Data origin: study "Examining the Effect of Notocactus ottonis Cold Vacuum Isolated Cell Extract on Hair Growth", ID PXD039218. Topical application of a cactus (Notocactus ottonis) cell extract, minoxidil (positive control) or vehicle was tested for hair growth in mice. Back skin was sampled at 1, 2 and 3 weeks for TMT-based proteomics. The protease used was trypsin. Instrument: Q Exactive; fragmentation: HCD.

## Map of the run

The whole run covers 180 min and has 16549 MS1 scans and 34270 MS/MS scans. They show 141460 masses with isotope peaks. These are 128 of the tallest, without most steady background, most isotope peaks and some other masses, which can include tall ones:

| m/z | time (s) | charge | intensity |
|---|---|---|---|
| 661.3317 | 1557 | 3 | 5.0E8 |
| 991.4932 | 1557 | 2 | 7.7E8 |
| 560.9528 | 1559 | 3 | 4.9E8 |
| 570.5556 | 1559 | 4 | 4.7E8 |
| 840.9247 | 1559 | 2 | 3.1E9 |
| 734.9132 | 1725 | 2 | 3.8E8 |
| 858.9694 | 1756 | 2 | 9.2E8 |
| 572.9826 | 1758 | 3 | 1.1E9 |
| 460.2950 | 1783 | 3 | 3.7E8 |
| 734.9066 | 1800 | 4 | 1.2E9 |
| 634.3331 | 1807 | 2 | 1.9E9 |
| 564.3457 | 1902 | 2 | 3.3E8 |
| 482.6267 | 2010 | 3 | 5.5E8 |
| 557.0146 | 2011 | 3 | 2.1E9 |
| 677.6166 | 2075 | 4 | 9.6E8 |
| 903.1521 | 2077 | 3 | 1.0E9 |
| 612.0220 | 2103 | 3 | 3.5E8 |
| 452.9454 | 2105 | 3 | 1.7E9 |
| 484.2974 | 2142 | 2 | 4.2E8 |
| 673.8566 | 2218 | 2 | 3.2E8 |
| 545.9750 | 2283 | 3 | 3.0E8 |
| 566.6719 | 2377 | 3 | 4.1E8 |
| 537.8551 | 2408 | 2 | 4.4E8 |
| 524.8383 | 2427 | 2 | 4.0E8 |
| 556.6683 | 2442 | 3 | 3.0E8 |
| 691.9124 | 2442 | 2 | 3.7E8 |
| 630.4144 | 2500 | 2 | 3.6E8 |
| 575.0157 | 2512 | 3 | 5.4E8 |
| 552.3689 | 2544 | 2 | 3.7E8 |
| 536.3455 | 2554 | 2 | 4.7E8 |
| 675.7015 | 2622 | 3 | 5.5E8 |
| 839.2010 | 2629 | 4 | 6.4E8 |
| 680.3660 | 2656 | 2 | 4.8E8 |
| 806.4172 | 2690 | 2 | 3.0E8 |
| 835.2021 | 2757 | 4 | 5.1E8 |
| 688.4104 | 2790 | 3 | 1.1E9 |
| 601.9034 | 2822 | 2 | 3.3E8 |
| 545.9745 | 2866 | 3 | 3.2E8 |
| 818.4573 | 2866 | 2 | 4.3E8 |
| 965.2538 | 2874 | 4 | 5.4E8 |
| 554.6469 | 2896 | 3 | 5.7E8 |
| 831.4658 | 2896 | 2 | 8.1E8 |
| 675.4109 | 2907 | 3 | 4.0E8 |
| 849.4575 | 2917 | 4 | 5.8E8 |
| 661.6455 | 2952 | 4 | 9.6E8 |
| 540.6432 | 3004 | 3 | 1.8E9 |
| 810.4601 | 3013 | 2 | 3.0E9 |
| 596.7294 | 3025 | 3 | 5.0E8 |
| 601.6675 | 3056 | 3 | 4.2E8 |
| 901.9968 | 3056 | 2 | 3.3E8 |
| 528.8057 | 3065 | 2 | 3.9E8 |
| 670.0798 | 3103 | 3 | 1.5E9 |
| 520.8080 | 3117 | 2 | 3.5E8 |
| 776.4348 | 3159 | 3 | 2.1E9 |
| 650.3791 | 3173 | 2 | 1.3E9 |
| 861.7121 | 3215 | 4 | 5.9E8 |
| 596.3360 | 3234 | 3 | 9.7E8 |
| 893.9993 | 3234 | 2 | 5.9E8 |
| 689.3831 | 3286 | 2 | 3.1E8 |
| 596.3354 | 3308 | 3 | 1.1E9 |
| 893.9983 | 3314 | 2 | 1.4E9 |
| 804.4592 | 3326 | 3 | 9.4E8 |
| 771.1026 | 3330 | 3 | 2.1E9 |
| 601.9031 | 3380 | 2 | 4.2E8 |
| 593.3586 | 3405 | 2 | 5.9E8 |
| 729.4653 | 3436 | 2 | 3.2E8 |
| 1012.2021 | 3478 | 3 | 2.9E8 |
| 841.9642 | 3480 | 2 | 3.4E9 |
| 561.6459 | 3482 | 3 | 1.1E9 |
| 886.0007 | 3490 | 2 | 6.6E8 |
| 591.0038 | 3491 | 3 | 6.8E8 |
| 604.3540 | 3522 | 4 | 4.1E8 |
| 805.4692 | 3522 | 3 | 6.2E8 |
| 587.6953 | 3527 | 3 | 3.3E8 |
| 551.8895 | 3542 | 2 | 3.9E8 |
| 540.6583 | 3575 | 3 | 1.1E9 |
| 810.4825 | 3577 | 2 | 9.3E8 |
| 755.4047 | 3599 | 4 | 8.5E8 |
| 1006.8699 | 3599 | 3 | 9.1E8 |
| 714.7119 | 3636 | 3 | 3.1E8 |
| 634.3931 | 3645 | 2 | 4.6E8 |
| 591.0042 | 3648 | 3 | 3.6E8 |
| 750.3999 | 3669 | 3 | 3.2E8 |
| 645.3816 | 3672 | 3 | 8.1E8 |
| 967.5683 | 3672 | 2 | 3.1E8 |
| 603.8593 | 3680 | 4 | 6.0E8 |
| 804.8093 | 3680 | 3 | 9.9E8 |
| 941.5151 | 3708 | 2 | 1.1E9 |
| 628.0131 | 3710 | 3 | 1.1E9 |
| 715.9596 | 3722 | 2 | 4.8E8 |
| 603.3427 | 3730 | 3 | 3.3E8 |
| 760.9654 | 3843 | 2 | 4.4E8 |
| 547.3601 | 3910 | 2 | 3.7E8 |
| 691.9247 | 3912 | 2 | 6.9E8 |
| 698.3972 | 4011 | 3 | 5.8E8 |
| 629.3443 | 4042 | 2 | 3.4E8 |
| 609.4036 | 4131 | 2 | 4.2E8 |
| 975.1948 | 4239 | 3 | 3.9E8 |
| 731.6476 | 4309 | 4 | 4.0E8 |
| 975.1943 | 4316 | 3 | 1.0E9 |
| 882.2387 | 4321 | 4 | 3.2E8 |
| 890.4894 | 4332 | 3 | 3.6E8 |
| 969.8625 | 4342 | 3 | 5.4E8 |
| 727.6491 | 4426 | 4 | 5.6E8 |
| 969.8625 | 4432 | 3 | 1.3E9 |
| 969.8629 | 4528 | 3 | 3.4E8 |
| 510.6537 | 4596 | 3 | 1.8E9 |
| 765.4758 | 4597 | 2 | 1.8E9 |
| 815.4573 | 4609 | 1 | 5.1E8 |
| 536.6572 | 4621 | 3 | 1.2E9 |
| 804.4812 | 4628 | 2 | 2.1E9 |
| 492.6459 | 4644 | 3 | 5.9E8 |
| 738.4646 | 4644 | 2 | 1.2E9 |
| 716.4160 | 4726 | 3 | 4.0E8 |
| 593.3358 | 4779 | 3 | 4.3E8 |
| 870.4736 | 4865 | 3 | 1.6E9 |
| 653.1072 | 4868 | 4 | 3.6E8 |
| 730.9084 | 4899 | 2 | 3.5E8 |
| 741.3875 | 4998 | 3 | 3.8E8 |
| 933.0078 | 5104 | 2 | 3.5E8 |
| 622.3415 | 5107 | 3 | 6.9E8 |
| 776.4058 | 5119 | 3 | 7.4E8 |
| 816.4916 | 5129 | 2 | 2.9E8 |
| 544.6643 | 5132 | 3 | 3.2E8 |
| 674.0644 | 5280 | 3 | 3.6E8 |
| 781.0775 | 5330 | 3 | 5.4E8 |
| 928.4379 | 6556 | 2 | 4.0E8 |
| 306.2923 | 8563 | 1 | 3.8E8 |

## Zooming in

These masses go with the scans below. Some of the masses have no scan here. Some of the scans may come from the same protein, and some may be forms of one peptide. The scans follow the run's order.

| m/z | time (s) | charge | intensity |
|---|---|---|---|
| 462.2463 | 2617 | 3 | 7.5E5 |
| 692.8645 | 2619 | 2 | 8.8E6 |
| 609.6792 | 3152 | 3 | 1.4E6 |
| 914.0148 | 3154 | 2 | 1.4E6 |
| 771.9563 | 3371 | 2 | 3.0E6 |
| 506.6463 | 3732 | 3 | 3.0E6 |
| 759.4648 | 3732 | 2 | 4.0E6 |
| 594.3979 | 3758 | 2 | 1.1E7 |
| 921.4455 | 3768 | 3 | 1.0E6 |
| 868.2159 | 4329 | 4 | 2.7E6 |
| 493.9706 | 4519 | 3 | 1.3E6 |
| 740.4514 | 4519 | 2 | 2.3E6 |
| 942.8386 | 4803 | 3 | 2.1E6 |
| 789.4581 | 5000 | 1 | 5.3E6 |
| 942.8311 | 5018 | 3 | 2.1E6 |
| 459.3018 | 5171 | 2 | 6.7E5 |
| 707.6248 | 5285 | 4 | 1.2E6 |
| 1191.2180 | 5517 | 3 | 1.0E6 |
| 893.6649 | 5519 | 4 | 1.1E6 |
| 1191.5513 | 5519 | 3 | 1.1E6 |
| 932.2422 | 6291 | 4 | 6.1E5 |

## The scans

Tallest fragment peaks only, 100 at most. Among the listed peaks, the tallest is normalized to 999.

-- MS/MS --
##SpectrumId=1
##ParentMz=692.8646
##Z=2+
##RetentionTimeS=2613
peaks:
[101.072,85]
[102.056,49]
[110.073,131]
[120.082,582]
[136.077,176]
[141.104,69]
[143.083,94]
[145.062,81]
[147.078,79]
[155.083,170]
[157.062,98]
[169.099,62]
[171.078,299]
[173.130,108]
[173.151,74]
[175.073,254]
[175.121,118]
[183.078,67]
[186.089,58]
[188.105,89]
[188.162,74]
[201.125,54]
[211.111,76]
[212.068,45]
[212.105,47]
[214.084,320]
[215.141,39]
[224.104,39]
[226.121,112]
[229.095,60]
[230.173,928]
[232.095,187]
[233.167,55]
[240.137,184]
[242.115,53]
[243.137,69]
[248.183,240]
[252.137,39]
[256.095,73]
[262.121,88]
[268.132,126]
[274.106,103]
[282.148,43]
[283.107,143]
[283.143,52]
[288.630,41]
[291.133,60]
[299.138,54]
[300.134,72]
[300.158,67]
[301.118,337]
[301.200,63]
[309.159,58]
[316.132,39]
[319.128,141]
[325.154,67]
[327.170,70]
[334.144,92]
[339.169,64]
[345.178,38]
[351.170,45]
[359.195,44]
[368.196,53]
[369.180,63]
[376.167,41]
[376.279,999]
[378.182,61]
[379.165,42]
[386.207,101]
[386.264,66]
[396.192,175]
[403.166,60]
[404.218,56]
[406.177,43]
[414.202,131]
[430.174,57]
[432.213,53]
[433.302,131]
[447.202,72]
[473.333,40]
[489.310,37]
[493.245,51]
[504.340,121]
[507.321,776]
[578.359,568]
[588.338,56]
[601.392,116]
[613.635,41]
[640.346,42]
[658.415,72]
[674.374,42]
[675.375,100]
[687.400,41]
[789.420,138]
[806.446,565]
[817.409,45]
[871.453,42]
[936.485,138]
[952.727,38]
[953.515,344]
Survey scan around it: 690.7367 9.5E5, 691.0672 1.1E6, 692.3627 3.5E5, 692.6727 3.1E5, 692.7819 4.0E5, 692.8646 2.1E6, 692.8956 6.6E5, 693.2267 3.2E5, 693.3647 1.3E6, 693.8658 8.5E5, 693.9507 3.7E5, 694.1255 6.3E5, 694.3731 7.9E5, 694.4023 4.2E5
Fragment ions: y1 +K(tmt) (376.279), y2 +M (507.321), y3 +A (578.359), y5 +NN (806.446), y6 +F (953.515), b2 +SS (175.073), b3 +G (232.095), b4 +S (319.128), b5 +L (432.213), y2-H2O (489.310), y4-NH3 (675.375), y5-NH3 (789.420), y6-NH3 (936.485), y10-H2O^2+ (640.346), b2-H2O (157.062), b3-H2O (214.084), b4-H2O (301.118), b5-H2O (414.202), a2 (147.078), a4 (291.133), a5 (404.218), SG internal (145.062), SL-CO internal (173.130), NA internal (186.089), SL internal (201.125), NN internal (229.095), FN internal (262.121), NNA internal (300.134), SGSL internal (345.178), FNN internal (376.167), FNNA internal (447.202), immonium F (120.082), whole tag (230.173)
Rank 1: SSGSLFNNAMK(tmt), 0.99
Source protein: Murinoglobulin-1 (Mug1, P28665, Mus musculus)

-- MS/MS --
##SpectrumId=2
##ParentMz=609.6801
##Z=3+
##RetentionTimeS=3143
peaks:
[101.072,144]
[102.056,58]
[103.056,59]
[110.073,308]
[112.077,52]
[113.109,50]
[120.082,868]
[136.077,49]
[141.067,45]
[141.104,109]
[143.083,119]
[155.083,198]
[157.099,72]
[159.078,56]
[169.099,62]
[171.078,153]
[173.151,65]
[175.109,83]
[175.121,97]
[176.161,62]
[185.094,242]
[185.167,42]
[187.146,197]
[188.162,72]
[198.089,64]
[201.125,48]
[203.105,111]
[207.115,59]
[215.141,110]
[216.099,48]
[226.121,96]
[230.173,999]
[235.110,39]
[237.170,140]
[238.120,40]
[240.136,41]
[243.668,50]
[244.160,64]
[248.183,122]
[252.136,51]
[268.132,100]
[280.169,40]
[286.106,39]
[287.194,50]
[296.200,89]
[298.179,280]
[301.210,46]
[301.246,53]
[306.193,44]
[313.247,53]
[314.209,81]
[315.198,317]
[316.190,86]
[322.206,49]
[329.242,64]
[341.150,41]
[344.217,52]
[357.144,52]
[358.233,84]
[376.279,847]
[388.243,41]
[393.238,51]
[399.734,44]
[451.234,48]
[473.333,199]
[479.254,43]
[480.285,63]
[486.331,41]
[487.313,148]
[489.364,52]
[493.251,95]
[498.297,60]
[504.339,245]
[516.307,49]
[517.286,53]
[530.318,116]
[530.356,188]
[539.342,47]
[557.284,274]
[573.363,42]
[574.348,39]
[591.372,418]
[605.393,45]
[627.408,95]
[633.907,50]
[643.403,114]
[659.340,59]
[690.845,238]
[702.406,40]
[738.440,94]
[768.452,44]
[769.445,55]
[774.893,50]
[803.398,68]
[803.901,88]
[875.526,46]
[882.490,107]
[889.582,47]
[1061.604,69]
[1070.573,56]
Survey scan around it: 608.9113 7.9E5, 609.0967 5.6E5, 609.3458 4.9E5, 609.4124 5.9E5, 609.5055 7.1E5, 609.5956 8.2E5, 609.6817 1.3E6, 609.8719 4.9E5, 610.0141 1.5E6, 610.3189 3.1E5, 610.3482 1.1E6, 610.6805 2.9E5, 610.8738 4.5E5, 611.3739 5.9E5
Fragment ions: y1 +K(tmt) (376.279), y2 +Q (504.339), y3 +S (591.372), y4 +F (738.440), y6 +GS (882.490), y8 +ST (1070.573), b2 +TT (203.105), b3 +L (316.190), b5 +VT (516.307), y2-H2O (486.331), y2-NH3 (487.313), y2-NH3^2+ (244.160), y3-H2O (573.363), y3-NH3 (574.348), b2-H2O (185.094), b3-H2O (298.179), b5-H2O (498.297), a2 (175.109), TLV-H2O internal (296.200), TLV internal (314.209), immonium Q (101.072), immonium F (120.082), whole tag (230.173)
Rank 1: TTLVTIQSTGSFSQK(tmt), 0.99
Source protein: Murinoglobulin-1 (Mug1, P28665, Mus musculus)

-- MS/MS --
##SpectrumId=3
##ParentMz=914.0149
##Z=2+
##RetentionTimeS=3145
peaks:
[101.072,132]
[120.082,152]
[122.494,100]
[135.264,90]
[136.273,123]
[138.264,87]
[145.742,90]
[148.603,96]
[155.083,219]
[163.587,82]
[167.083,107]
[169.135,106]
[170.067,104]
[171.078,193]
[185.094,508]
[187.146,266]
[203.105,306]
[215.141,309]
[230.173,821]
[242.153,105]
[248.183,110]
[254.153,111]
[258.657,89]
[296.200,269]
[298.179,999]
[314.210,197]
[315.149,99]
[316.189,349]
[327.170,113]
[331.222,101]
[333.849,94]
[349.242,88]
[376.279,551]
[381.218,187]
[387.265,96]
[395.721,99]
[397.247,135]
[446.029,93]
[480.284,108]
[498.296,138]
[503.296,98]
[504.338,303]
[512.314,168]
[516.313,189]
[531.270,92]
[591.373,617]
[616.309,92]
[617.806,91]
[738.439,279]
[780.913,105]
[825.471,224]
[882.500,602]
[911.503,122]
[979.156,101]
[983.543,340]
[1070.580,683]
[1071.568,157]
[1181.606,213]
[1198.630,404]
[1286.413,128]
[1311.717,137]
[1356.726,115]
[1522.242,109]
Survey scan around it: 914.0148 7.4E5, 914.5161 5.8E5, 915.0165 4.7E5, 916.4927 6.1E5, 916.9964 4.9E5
Same neutral mass as scan 2, in a different charge state and at about the same time. Recurring here: that scan's b3, b5, y1, y2, y3, y4, y6 and y8.
Fragment ions: y1 +K(tmt) (376.279), y2 +Q (504.338), y3 +S (591.373), y4 +F (738.439), y5 +S (825.471), y6 +G (882.500), y7 +T (983.543), y8 +S (1070.580), y9 +Q (1198.630), y10 +I (1311.717), b2 +TT (203.105), b3 +L (316.189), b5 +VT (516.313), y9-NH3 (1181.606), b2-H2O (185.094), b3-H2O (298.179), b4-H2O (397.247), b5-H2O (498.296), b11-H2O (1071.568), TL-CO internal (187.146), TL internal (215.141), IQ internal (242.153), TLV-H2O internal (296.200), TLV internal (314.210), immonium Q (101.072), immonium F (120.082), whole tag (230.173)
Rank 1: TTLVTIQSTGSFSQK(tmt), 0.99
Source protein: Murinoglobulin-1 (Mug1, P28665, Mus musculus)

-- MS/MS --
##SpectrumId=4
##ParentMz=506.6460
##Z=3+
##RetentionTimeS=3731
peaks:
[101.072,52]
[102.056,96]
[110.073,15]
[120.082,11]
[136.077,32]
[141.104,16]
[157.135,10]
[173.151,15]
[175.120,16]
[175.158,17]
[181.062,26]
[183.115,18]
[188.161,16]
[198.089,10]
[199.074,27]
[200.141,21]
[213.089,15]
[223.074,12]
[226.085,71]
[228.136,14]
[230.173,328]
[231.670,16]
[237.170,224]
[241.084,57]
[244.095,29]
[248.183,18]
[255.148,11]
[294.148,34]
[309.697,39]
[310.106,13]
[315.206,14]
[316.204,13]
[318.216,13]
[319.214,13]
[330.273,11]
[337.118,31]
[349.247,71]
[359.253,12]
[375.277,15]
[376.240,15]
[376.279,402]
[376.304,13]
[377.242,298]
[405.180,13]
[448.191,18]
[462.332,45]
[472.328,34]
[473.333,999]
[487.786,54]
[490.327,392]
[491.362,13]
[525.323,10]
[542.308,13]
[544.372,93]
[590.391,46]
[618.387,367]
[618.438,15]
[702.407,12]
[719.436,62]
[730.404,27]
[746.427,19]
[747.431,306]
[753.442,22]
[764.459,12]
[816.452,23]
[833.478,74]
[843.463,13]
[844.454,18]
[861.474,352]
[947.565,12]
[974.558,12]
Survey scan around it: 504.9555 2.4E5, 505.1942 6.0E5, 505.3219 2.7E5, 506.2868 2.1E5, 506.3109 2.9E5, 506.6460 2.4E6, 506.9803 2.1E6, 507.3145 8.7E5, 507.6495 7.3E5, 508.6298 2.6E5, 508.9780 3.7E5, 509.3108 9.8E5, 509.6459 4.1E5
Fragment ions: y1 +K(tmt) (376.279), y2 +P (473.333), y2^2+ (237.170), y3 +A (544.372), b1 +(tmt)-F (377.242), b2 +L (490.327), b3 +Q (618.387), b4 +E (747.431), b5 +N (861.474), b6 +L (974.558), y1-NH3 (359.253), b4-NH3 (730.404), b5-H2O (843.463), b5-NH3 (844.454), a1 (349.247), a2 (462.332), a3 (590.391), a4 (719.436), a5 (833.478), NL-CO internal (200.141), EN-H2O internal (226.085), NL internal (228.136), EN internal (244.095), immonium Q (101.072), immonium E (102.056), immonium F (120.082), whole tag (230.173)
Rank 1: (tmt)-FLQENLAPK(tmt), 0.99
Source protein: Isovaleryl-CoA dehydrogenase, mitochondrial (Ivd, Q9JHI5, Mus musculus)

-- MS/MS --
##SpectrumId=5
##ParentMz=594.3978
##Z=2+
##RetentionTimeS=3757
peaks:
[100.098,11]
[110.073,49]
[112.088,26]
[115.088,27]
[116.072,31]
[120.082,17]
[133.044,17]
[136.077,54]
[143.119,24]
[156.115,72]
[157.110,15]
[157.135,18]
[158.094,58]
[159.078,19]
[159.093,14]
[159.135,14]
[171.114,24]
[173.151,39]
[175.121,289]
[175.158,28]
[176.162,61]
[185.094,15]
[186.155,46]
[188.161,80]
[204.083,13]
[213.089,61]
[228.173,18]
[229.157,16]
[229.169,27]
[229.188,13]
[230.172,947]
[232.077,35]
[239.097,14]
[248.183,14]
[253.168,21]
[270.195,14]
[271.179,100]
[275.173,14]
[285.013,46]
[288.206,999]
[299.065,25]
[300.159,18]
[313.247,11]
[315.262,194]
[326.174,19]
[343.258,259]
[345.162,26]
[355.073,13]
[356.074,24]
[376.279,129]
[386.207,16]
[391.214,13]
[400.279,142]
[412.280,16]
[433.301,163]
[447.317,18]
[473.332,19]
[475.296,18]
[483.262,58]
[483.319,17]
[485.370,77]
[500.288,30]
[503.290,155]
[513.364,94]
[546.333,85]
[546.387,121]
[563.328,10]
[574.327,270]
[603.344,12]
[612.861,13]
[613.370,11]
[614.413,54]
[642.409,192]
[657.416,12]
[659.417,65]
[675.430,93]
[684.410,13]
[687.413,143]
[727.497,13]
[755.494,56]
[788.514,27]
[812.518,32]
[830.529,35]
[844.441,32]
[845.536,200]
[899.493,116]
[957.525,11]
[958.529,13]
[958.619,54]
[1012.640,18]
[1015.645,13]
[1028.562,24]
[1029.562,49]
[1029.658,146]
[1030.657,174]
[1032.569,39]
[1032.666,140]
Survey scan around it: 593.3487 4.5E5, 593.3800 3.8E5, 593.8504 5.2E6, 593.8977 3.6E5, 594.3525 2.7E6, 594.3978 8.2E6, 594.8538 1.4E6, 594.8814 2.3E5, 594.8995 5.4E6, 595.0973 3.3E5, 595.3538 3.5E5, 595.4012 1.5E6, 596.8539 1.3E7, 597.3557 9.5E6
Fragment ions: y1 +K(tmt) (376.279), y2 +G (433.301), y3 +L (546.387), y4 +E (675.430), y5 +L (788.514), y6 +G (845.536), b1 +(tmt)-L (343.258), b2 +G (400.279), b3 +L (513.364), b4 +E (642.409), b5 +L (755.494), b6 +G (812.518), y4-H2O (657.416), a1 (315.262), a3 (485.370), a4 (614.413), a5 (727.497), GLE internal (300.159), whole tag (230.172)
Rank 1: (tmt)-LGLELGK(tmt), 0.95
Source protein: Ribose-phosphate pyrophosphokinase 1 (Prps1, Q9D7G0, Mus musculus) (or a close relative)

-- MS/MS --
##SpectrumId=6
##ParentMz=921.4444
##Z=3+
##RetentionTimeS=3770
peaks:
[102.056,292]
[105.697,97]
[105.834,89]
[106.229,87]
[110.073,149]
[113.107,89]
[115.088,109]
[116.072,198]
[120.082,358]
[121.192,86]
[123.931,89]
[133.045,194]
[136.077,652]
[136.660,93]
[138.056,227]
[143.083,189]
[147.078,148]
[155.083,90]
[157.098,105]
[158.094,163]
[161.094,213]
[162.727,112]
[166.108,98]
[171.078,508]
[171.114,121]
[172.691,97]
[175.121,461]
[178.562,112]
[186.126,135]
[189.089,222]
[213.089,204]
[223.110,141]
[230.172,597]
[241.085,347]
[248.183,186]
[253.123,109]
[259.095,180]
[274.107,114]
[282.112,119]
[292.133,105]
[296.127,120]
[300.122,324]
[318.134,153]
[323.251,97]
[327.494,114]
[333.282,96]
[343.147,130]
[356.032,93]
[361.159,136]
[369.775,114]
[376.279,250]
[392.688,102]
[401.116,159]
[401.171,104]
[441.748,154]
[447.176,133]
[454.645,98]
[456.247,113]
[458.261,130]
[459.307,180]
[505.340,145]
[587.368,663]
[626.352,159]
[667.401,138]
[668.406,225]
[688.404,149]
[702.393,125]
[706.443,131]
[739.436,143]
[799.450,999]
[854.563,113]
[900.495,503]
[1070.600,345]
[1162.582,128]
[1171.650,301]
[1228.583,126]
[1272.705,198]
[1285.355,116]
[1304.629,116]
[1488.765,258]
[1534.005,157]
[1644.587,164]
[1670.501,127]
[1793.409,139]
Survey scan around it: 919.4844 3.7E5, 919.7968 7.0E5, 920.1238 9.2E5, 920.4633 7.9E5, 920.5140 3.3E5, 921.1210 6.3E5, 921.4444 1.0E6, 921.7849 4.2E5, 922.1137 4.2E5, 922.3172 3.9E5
Fragment ions: none made
Rank 1: unknown

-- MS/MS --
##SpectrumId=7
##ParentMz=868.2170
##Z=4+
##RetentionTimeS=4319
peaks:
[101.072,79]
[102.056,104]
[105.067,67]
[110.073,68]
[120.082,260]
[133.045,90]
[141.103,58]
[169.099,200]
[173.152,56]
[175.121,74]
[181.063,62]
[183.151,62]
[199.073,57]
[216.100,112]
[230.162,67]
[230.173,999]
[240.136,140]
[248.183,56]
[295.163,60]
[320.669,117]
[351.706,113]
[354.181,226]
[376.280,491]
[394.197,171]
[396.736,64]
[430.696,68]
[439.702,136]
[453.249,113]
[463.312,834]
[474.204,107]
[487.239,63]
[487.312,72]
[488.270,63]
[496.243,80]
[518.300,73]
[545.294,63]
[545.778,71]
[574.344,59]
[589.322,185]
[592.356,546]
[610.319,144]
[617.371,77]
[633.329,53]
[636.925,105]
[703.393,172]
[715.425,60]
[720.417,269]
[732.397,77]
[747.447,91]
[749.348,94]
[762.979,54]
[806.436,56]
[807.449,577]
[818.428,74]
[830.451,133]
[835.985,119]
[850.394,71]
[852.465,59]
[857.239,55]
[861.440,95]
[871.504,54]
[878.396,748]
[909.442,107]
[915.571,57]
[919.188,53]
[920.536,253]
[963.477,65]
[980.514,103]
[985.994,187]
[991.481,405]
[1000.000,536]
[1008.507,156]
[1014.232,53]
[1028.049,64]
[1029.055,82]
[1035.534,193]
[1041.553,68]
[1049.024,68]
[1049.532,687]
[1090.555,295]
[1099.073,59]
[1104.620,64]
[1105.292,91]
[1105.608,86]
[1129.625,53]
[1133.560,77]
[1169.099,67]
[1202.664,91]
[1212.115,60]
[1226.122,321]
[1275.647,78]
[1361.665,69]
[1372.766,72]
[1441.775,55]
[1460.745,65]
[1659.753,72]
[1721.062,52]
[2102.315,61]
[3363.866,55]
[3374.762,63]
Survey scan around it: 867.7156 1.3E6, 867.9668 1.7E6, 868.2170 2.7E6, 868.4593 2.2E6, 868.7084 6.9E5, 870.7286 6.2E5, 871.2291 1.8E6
Fragment ions: y1 +K(tmt) (376.280), y2 +S (463.312), y3 +E (592.356), y4 +Q (720.417), y5 +S (807.449), y6 +L (920.536), y11 (1372.766), b3 +(tmt)-GSN (488.270), b4 +T (589.322), b5 +C(cam) (749.348), b6 +E (878.396), b7 +L (991.481), b8 +V (1090.555), b13^2+ (1000.000), b14^2+ +V (1049.532), b17^2+ +PAA (1169.099), b18^2+ +N (1226.122), b19^2+ +V (1275.647), y3-H2O (574.344), y4-NH3 (703.393), y4-H2O^2+ (351.706), PA-CO internal (141.103), PA internal (169.099), NT internal (216.100), PAA internal (240.136), PAAN internal (354.181), PAANV internal (453.249), C(cam)K(tmt) internal (518.300), C(cam)K(tmt)V internal (617.371), DC(cam)K(tmt) internal (633.329), DC(cam)K(tmt)V internal (732.397), immonium Q (101.072), immonium E (102.056), immonium F (120.082), immonium C(cam) (133.045), whole tag (230.173)
Rank 1: (tmt)-GSNTC(cam)ELVFEDC(cam)K(tmt)VPAANVLSQESK(tmt), 0.90
Source protein: Isovaleryl-CoA dehydrogenase, mitochondrial (Ivd, Q9JHI5, Mus musculus)

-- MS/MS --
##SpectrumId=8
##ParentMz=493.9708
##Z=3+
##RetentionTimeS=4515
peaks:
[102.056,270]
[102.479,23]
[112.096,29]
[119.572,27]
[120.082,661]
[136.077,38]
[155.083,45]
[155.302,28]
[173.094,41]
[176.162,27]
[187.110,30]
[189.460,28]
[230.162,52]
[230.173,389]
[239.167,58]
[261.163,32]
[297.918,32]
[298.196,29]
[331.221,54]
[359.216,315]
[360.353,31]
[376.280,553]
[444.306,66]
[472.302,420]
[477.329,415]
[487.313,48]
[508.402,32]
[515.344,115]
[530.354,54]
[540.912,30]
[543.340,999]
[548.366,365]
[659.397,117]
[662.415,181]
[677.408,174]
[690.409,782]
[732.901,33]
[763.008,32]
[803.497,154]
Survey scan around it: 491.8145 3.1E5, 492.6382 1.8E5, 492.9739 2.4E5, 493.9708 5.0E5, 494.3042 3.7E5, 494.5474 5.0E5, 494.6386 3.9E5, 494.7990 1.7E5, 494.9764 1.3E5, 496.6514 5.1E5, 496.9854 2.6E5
Fragment ions: y1 +K(tmt) (376.280), y2 +T (477.329), y2^2+ (239.167), y3 +A (548.366), y4 +E (677.408), b1 +(tmt)-E (359.216), b2 +L (472.302), b3 +A (543.340), b4 +F (690.409), b5 +L (803.497), y2-H2O^2+ (230.162), y3-H2O (530.354), y4-H2O (659.397), a1 (331.221), a2 (444.306), a3 (515.344), a4 (662.415), AT-H2O internal (155.083), AT internal (173.094), FL internal (261.163), immonium E (102.056), immonium F (120.082), whole tag (230.173)
Rank 1: (tmt)-ELAFLEATK(tmt), 0.99
Source protein: Ethanolamine-phosphate cytidylyltransferase (Pcyt2, Q922E4, Mus musculus)

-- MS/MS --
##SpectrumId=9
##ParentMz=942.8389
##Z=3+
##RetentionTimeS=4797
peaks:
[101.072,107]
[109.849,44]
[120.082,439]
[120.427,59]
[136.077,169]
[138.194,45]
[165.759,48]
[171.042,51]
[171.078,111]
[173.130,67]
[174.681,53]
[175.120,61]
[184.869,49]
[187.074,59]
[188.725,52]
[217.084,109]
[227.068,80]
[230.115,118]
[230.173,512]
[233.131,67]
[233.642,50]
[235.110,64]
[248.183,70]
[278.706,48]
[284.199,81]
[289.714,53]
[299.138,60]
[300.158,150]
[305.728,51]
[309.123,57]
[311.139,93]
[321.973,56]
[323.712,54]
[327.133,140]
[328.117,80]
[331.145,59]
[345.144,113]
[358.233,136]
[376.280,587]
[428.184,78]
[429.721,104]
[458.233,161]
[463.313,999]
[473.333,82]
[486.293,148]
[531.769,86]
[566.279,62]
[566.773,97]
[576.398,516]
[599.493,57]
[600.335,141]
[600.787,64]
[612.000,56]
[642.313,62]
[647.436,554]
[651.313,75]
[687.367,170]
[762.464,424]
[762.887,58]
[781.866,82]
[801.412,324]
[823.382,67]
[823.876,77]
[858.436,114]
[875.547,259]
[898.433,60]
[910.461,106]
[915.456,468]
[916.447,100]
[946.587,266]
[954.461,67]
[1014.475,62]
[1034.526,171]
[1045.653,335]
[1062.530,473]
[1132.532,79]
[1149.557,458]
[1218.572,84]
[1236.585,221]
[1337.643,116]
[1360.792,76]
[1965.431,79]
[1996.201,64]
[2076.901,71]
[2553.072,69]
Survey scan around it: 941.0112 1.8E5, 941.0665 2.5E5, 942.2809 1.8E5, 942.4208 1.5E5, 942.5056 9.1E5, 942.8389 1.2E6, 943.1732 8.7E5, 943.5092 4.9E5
Fragment ions: y1 +K(tmt) (376.280), y2 +S (463.313), y3 +L (576.398), y4 +A (647.436), y5 +D (762.464), y6 +L (875.547), y7 +A (946.587), y8 +V (1045.653), y11 +DTV (1360.792), b1 +(tmt)-Q (358.233), b2 +Q (486.293), b3 +N (600.335), b4 +S (687.367), b5 +N (801.412), b6 +G (858.436), b7 +G (915.456), b8 +F (1062.530), b9 +S (1149.557), b10 +S (1236.585), b11 +T (1337.643), b7-NH3 (898.433), b9-NH3 (1132.532), b10-H2O (1218.572), a8 (1034.526), DA internal (187.074), DT internal (217.084), TQ internal (230.115), FS internal (235.110), VAL internal (284.199), ALD internal (300.158), TQD-H2O internal (327.133), TQD internal (345.144), immonium Q (101.072), immonium F (120.082), whole tag (230.173)
Rank 1: (tmt)-QQNSNGGFSSTQDTVVALDALSK(tmt) via the M+1 peak, 0.99
Source protein: Murinoglobulin-1 (Mug1, P28665, Mus musculus) (or a close relative)

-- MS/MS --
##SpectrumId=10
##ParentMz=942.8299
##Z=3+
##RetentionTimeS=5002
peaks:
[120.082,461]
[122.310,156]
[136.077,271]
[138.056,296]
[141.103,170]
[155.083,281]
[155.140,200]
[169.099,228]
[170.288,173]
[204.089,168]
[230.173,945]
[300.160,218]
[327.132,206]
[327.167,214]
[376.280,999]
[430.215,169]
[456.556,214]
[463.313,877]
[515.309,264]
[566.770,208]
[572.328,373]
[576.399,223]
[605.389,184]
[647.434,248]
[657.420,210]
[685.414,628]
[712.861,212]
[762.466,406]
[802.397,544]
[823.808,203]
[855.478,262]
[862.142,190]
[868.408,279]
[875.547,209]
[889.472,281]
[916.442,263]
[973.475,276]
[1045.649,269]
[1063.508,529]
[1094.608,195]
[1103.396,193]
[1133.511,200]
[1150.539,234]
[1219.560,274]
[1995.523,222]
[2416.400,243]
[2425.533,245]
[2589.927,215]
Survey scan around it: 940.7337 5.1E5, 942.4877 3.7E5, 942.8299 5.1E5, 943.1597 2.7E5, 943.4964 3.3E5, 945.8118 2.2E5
Fragment ions: y1 +K(tmt) (376.280), y2 +S (463.313), y3 +L (576.399), y4 +A (647.434), y5 +D (762.466), y6 +L (875.547), y8 +VA (1045.649), b5 (802.397), b7 +GG (916.442), b8 +F (1063.508), b9 +S (1150.539), b9-NH3 (1133.511), b10-H2O (1219.560), ALD internal (300.160), immonium F (120.082), whole tag (230.173)
Rank 1: (tmt)-QQNSN(deam)GGFSSTQDTVVALDALSK(tmt), 0.80; else (tmt)-QQN(deam)SNGGFSSTQDTVVALDALSK(tmt), 0.15
Localization is not certain.
Source protein: Murinoglobulin-1 (Mug1, P28665, Mus musculus) (or a close relative)

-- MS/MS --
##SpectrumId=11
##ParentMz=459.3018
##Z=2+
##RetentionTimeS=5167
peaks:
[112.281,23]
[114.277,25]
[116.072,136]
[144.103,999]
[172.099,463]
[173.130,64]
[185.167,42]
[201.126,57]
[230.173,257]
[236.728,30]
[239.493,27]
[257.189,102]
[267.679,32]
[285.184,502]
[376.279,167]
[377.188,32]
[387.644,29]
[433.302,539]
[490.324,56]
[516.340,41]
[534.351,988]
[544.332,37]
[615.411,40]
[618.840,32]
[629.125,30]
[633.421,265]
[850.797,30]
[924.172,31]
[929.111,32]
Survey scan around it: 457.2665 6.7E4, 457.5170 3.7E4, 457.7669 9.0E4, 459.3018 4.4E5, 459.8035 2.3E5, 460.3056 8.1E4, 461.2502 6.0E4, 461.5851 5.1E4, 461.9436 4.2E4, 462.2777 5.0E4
Fragment ions: none made
Rank 1: no reliable match

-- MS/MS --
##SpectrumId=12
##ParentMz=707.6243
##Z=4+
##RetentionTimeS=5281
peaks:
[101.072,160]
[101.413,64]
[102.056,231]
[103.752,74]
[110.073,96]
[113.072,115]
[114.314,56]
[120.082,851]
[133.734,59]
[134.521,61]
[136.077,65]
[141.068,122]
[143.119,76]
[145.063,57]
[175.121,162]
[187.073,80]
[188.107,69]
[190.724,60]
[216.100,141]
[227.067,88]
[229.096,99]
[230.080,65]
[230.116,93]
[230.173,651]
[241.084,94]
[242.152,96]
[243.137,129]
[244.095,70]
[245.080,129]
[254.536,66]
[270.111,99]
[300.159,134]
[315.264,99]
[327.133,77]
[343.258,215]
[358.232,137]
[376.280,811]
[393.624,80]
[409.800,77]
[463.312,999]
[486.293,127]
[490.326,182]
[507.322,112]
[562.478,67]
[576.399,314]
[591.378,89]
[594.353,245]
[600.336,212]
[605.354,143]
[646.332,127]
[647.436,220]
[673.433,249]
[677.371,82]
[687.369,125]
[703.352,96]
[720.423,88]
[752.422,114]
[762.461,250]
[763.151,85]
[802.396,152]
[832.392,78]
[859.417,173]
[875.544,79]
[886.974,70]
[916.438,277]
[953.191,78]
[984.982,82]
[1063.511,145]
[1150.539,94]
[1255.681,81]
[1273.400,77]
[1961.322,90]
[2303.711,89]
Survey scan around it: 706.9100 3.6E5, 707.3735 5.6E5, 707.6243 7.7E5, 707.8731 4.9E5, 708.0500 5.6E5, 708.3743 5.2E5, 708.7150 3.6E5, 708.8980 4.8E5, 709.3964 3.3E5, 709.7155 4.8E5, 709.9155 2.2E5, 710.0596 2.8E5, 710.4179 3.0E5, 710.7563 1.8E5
Fragment ions: y1 +K(tmt) (376.280), y2 +S (463.312), y3 +L (576.399), y4 +A (647.436), y5 +D (762.461), y6 +L (875.544), b1 +(tmt)-Q (358.232), b2 +Q (486.293), b3 +N (600.336), b4 +S (687.369), b5 +N(deam) (802.396), b6 +G (859.417), b7 +G (916.438), b8 +F (1063.511), b9 +S (1150.539), DA internal (187.073), QD-CO internal (216.100), N(deam)GG internal (230.080), TQ internal (230.116), QD internal (244.095), ALD internal (300.159), immonium Q (101.072), immonium F (120.082), whole tag (230.173)
Rank 1: (tmt)-QQNSN(deam)GGFSSTQDTVVALDALSK(tmt) via the M+1 peak, 0.90
Source protein: Murinoglobulin-1 (Mug1, P28665, Mus musculus) (or a close relative)

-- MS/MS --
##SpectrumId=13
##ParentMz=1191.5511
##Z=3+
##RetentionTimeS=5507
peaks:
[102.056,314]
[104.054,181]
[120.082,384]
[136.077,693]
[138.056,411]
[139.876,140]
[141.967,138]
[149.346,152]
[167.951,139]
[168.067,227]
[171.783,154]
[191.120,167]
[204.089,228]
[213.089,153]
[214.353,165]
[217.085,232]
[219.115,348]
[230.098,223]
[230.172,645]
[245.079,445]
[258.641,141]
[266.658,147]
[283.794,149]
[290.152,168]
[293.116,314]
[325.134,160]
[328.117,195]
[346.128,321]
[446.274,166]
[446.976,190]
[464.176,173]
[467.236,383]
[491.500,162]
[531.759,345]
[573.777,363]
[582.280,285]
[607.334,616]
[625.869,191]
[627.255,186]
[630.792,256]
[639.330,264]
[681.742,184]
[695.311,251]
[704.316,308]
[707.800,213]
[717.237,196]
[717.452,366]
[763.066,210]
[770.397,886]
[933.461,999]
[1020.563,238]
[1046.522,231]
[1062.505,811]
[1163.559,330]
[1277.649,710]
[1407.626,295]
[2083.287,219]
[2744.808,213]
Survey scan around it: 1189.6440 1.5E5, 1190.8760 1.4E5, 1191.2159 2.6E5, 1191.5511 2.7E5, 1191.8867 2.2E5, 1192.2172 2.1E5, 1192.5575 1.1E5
Fragment ions: y4 (717.452), y7 +STD (1020.563), y9 +PC(cam) (1277.649), y9^2+ (639.330), b3 +(tmt)-VYD (607.334), b4 +Y (770.397), b5 +Y (933.461), b6 +E (1062.505), b7 +T (1163.559), b9 +DE (1407.626), y8-NH3^2+ (582.280), AF-CO internal (191.120), TD internal (217.085), AF internal (219.115), DE internal (245.079), AFA internal (290.152), YE internal (293.116), ETD-H2O internal (328.117), ETD internal (346.128), immonium E (102.056), immonium M (104.054), immonium F (120.082), immonium Y (136.077), whole tag (230.172)
Rank 1: (tmt)-VYDYYETDEMAFAEYSSPC(cam)STDK(tmt)QNV via the M+2 peak, 0.90
Source protein: Murinoglobulin-1 (Mug1, P28665, Mus musculus)

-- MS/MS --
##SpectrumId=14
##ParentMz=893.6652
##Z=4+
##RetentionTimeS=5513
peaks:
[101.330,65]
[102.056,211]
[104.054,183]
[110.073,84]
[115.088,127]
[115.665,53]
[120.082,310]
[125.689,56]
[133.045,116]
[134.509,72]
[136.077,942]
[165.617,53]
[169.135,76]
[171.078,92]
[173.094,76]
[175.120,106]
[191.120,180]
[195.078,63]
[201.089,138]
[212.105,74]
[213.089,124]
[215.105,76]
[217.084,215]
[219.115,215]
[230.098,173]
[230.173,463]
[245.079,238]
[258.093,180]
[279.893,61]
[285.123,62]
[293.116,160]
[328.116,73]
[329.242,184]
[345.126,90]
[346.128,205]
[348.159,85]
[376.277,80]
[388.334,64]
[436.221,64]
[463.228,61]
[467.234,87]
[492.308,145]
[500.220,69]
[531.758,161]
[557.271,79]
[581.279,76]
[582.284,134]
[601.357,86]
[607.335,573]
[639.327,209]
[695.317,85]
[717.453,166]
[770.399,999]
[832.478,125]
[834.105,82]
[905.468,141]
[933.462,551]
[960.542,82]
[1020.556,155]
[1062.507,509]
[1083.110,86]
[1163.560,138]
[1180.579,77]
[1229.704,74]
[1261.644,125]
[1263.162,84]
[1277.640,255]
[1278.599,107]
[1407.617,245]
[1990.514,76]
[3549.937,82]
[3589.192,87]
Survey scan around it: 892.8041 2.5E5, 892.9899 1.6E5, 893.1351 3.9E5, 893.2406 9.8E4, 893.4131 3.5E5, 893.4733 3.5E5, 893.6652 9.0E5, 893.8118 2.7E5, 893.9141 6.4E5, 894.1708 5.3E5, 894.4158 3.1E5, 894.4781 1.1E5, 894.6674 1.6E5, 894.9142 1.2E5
Fragment ions: y4 (717.453), y5 +D (832.478), y7 +ST (1020.556), y8 +C(cam) (1180.579), y9 +P (1277.640), y9^2+ (639.327), b1 +(tmt)-V (329.242), b2 +Y (492.308), b3 +D (607.335), b4 +Y (770.399), b5 +Y (933.462), b6 +E (1062.507), b7 +T (1163.560), b9 +DE (1407.617), y2-NH3 (215.105), y8-NH3^2+ (582.284), a5 (905.468), AE-CO internal (173.094), AF-CO internal (191.120), AE internal (201.089), TD internal (217.084), AF internal (219.115), PC(cam)-CO internal (230.098), DE internal (245.079), PC(cam) internal (258.093), YE internal (293.116), ETD-H2O internal (328.116), SPC(cam) internal (345.126), ETD internal (346.128), FAE internal (348.159), DK(tmt)Q internal (601.357), immonium E (102.056), immonium M (104.054), immonium F (120.082), immonium C(cam) (133.045), immonium Y (136.077), whole tag (230.173)
Rank 1: (tmt)-VYDYYETDEMAFAEYSSPC(cam)STDK(tmt)QNV via the M+1 peak, 0.99
Source protein: Murinoglobulin-1 (Mug1, P28665, Mus musculus)

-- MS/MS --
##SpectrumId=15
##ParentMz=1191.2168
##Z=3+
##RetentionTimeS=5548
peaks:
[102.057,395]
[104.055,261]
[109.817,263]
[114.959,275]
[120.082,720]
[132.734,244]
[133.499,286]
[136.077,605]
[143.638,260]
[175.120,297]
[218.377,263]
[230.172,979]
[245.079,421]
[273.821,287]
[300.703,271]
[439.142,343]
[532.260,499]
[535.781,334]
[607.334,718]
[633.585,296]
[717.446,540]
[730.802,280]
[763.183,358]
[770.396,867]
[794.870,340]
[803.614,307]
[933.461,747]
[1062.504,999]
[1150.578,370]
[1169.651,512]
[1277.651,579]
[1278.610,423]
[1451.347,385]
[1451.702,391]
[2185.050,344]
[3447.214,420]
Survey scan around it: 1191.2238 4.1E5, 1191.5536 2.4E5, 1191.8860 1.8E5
Fragment ions: y4 (717.446), y9 (1277.651), y11 +SS (1451.702), b3 +(tmt)-VYD (607.334), b4 +Y (770.396), b5 +Y (933.461), b6 +E (1062.504), DE internal (245.079), immonium E (102.057), immonium M (104.055), immonium F (120.082), immonium Y (136.077), whole tag (230.172)
Rank 1: (tmt)-VYDYYETDEMAFAEYSSPC(cam)STDK(tmt)QNV via the M+1 peak, 0.90
Source protein: Murinoglobulin-1 (Mug1, P28665, Mus musculus)

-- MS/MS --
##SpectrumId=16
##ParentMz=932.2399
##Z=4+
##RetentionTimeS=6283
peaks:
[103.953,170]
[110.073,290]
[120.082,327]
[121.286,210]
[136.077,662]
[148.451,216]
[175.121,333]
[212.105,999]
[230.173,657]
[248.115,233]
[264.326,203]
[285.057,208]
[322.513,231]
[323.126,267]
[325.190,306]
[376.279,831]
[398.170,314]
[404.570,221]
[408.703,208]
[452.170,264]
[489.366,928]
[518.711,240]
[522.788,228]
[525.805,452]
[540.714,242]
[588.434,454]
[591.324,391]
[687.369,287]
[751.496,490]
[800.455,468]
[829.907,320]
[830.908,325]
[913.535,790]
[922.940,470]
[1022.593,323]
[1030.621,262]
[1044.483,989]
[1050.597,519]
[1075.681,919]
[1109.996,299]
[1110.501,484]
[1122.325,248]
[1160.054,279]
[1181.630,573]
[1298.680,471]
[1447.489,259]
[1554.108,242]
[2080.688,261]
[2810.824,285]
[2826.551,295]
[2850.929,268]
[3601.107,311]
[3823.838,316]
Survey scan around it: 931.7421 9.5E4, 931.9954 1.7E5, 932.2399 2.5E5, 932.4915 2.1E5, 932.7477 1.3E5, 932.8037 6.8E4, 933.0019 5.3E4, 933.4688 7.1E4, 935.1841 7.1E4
Fragment ions: y1 +K(tmt) (376.279), y2 +L (489.366), y3 +V (588.434), y4 +Y (751.496), y7 +PNI (1075.681), b4 (687.369), b5 +L (800.455), b6 +L (913.535), b7 +H (1050.597), b7^2+ (525.805), b8 +M (1181.630), b8^2+ (591.324), b12^2+ (829.907), b14^2+ +GE (922.940), b16^2+ +QN(deam) (1044.483), b17^2+ +M (1109.996), PN internal (212.105), PNI internal (325.190), immonium H (110.073), immonium F (120.082), immonium Y (136.077), whole tag (230.173), b17^2+ isotope (1110.501)
Rank 1: (tmt)-NTQNLLHMPYGC(cam)GEQN(deam)MVLFAPNIYVLK(tmt) via the M+2 peak, 0.75; else (tmt)-NTQNLLHMPYGC(cam)GEQ(deam)NMVLFAPNIYVLK(tmt) via the M+2 peak, 0.15
Source protein: Murinoglobulin-1 (Mug1, P28665, Mus musculus) (or a close relative)

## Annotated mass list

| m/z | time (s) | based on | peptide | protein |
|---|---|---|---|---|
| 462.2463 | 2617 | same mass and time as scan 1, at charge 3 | SSGSLFNNAMK(tmt) | Mug1 |
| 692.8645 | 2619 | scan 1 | SSGSLFNNAMK(tmt) | Mug1 |
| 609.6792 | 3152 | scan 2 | TTLVTIQSTGSFSQK(tmt) | Mug1 |
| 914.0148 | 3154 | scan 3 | TTLVTIQSTGSFSQK(tmt) | Mug1 |
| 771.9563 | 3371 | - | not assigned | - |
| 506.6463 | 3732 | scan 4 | (tmt)-FLQENLAPK(tmt) | Ivd |
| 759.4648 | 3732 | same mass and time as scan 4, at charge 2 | (tmt)-FLQENLAPK(tmt) | Ivd |
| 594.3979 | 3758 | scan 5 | (tmt)-LGLELGK(tmt) | Prps1 (or a close relative) |
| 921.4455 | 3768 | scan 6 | not assigned | - |
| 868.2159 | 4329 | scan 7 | (tmt)-GSNTC(cam)ELVFEDC(cam)K(tmt)VPAANVLSQESK(tmt) | Ivd |
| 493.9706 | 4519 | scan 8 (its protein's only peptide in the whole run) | (tmt)-ELAFLEATK(tmt) | Pcyt2 (rests on one peptide) |
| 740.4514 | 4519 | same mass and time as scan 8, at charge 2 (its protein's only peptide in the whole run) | (tmt)-ELAFLEATK(tmt) | Pcyt2 (rests on one peptide) |
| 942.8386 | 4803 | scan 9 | (tmt)-QQNSNGGFSSTQDTVVALDALSK(tmt) via the M+1 peak | Mug1 (or a close relative) |
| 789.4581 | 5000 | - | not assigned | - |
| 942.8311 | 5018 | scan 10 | (tmt)-QQNSN(deam)GGFSSTQDTVVALDALSK(tmt) (site uncertain) | Mug1 (or a close relative) |
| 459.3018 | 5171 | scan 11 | not assigned | - |
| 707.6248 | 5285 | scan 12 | (tmt)-QQNSN(deam)GGFSSTQDTVVALDALSK(tmt) via the M+1 peak | Mug1 (or a close relative) |
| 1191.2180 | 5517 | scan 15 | (tmt)-VYDYYETDEMAFAEYSSPC(cam)STDK(tmt)QNV via the M+1 peak | Mug1 |
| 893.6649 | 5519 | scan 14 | (tmt)-VYDYYETDEMAFAEYSSPC(cam)STDK(tmt)QNV via the M+1 peak | Mug1 |
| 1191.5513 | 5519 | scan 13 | (tmt)-VYDYYETDEMAFAEYSSPC(cam)STDK(tmt)QNV via the M+2 peak | Mug1 |
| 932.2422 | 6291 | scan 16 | (tmt)-NTQNLLHMPYGC(cam)GEQN(deam)MVLFAPNIYVLK(tmt) via the M+2 peak (uncertain) | Mug1 (or a close relative) |

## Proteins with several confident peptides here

- Scans 1, 2, 3, 9, 10, 12, 13, 14, 15 and 16: 5 peptides of Murinoglobulin-1 (Mug1, P28665, Mus musculus). These scans cover residues 963-990, 1084-1094, 1243-1265, 1277-1291 and 1451-1476 of its 1476 residues. 2 of the peptides could also come from a close relative.
- Scans 4 and 7: 2 peptides of Isovaleryl-CoA dehydrogenase, mitochondrial (Ivd, Q9JHI5, Mus musculus). These scans cover residues 57-65 and 248-272 of its 424 residues.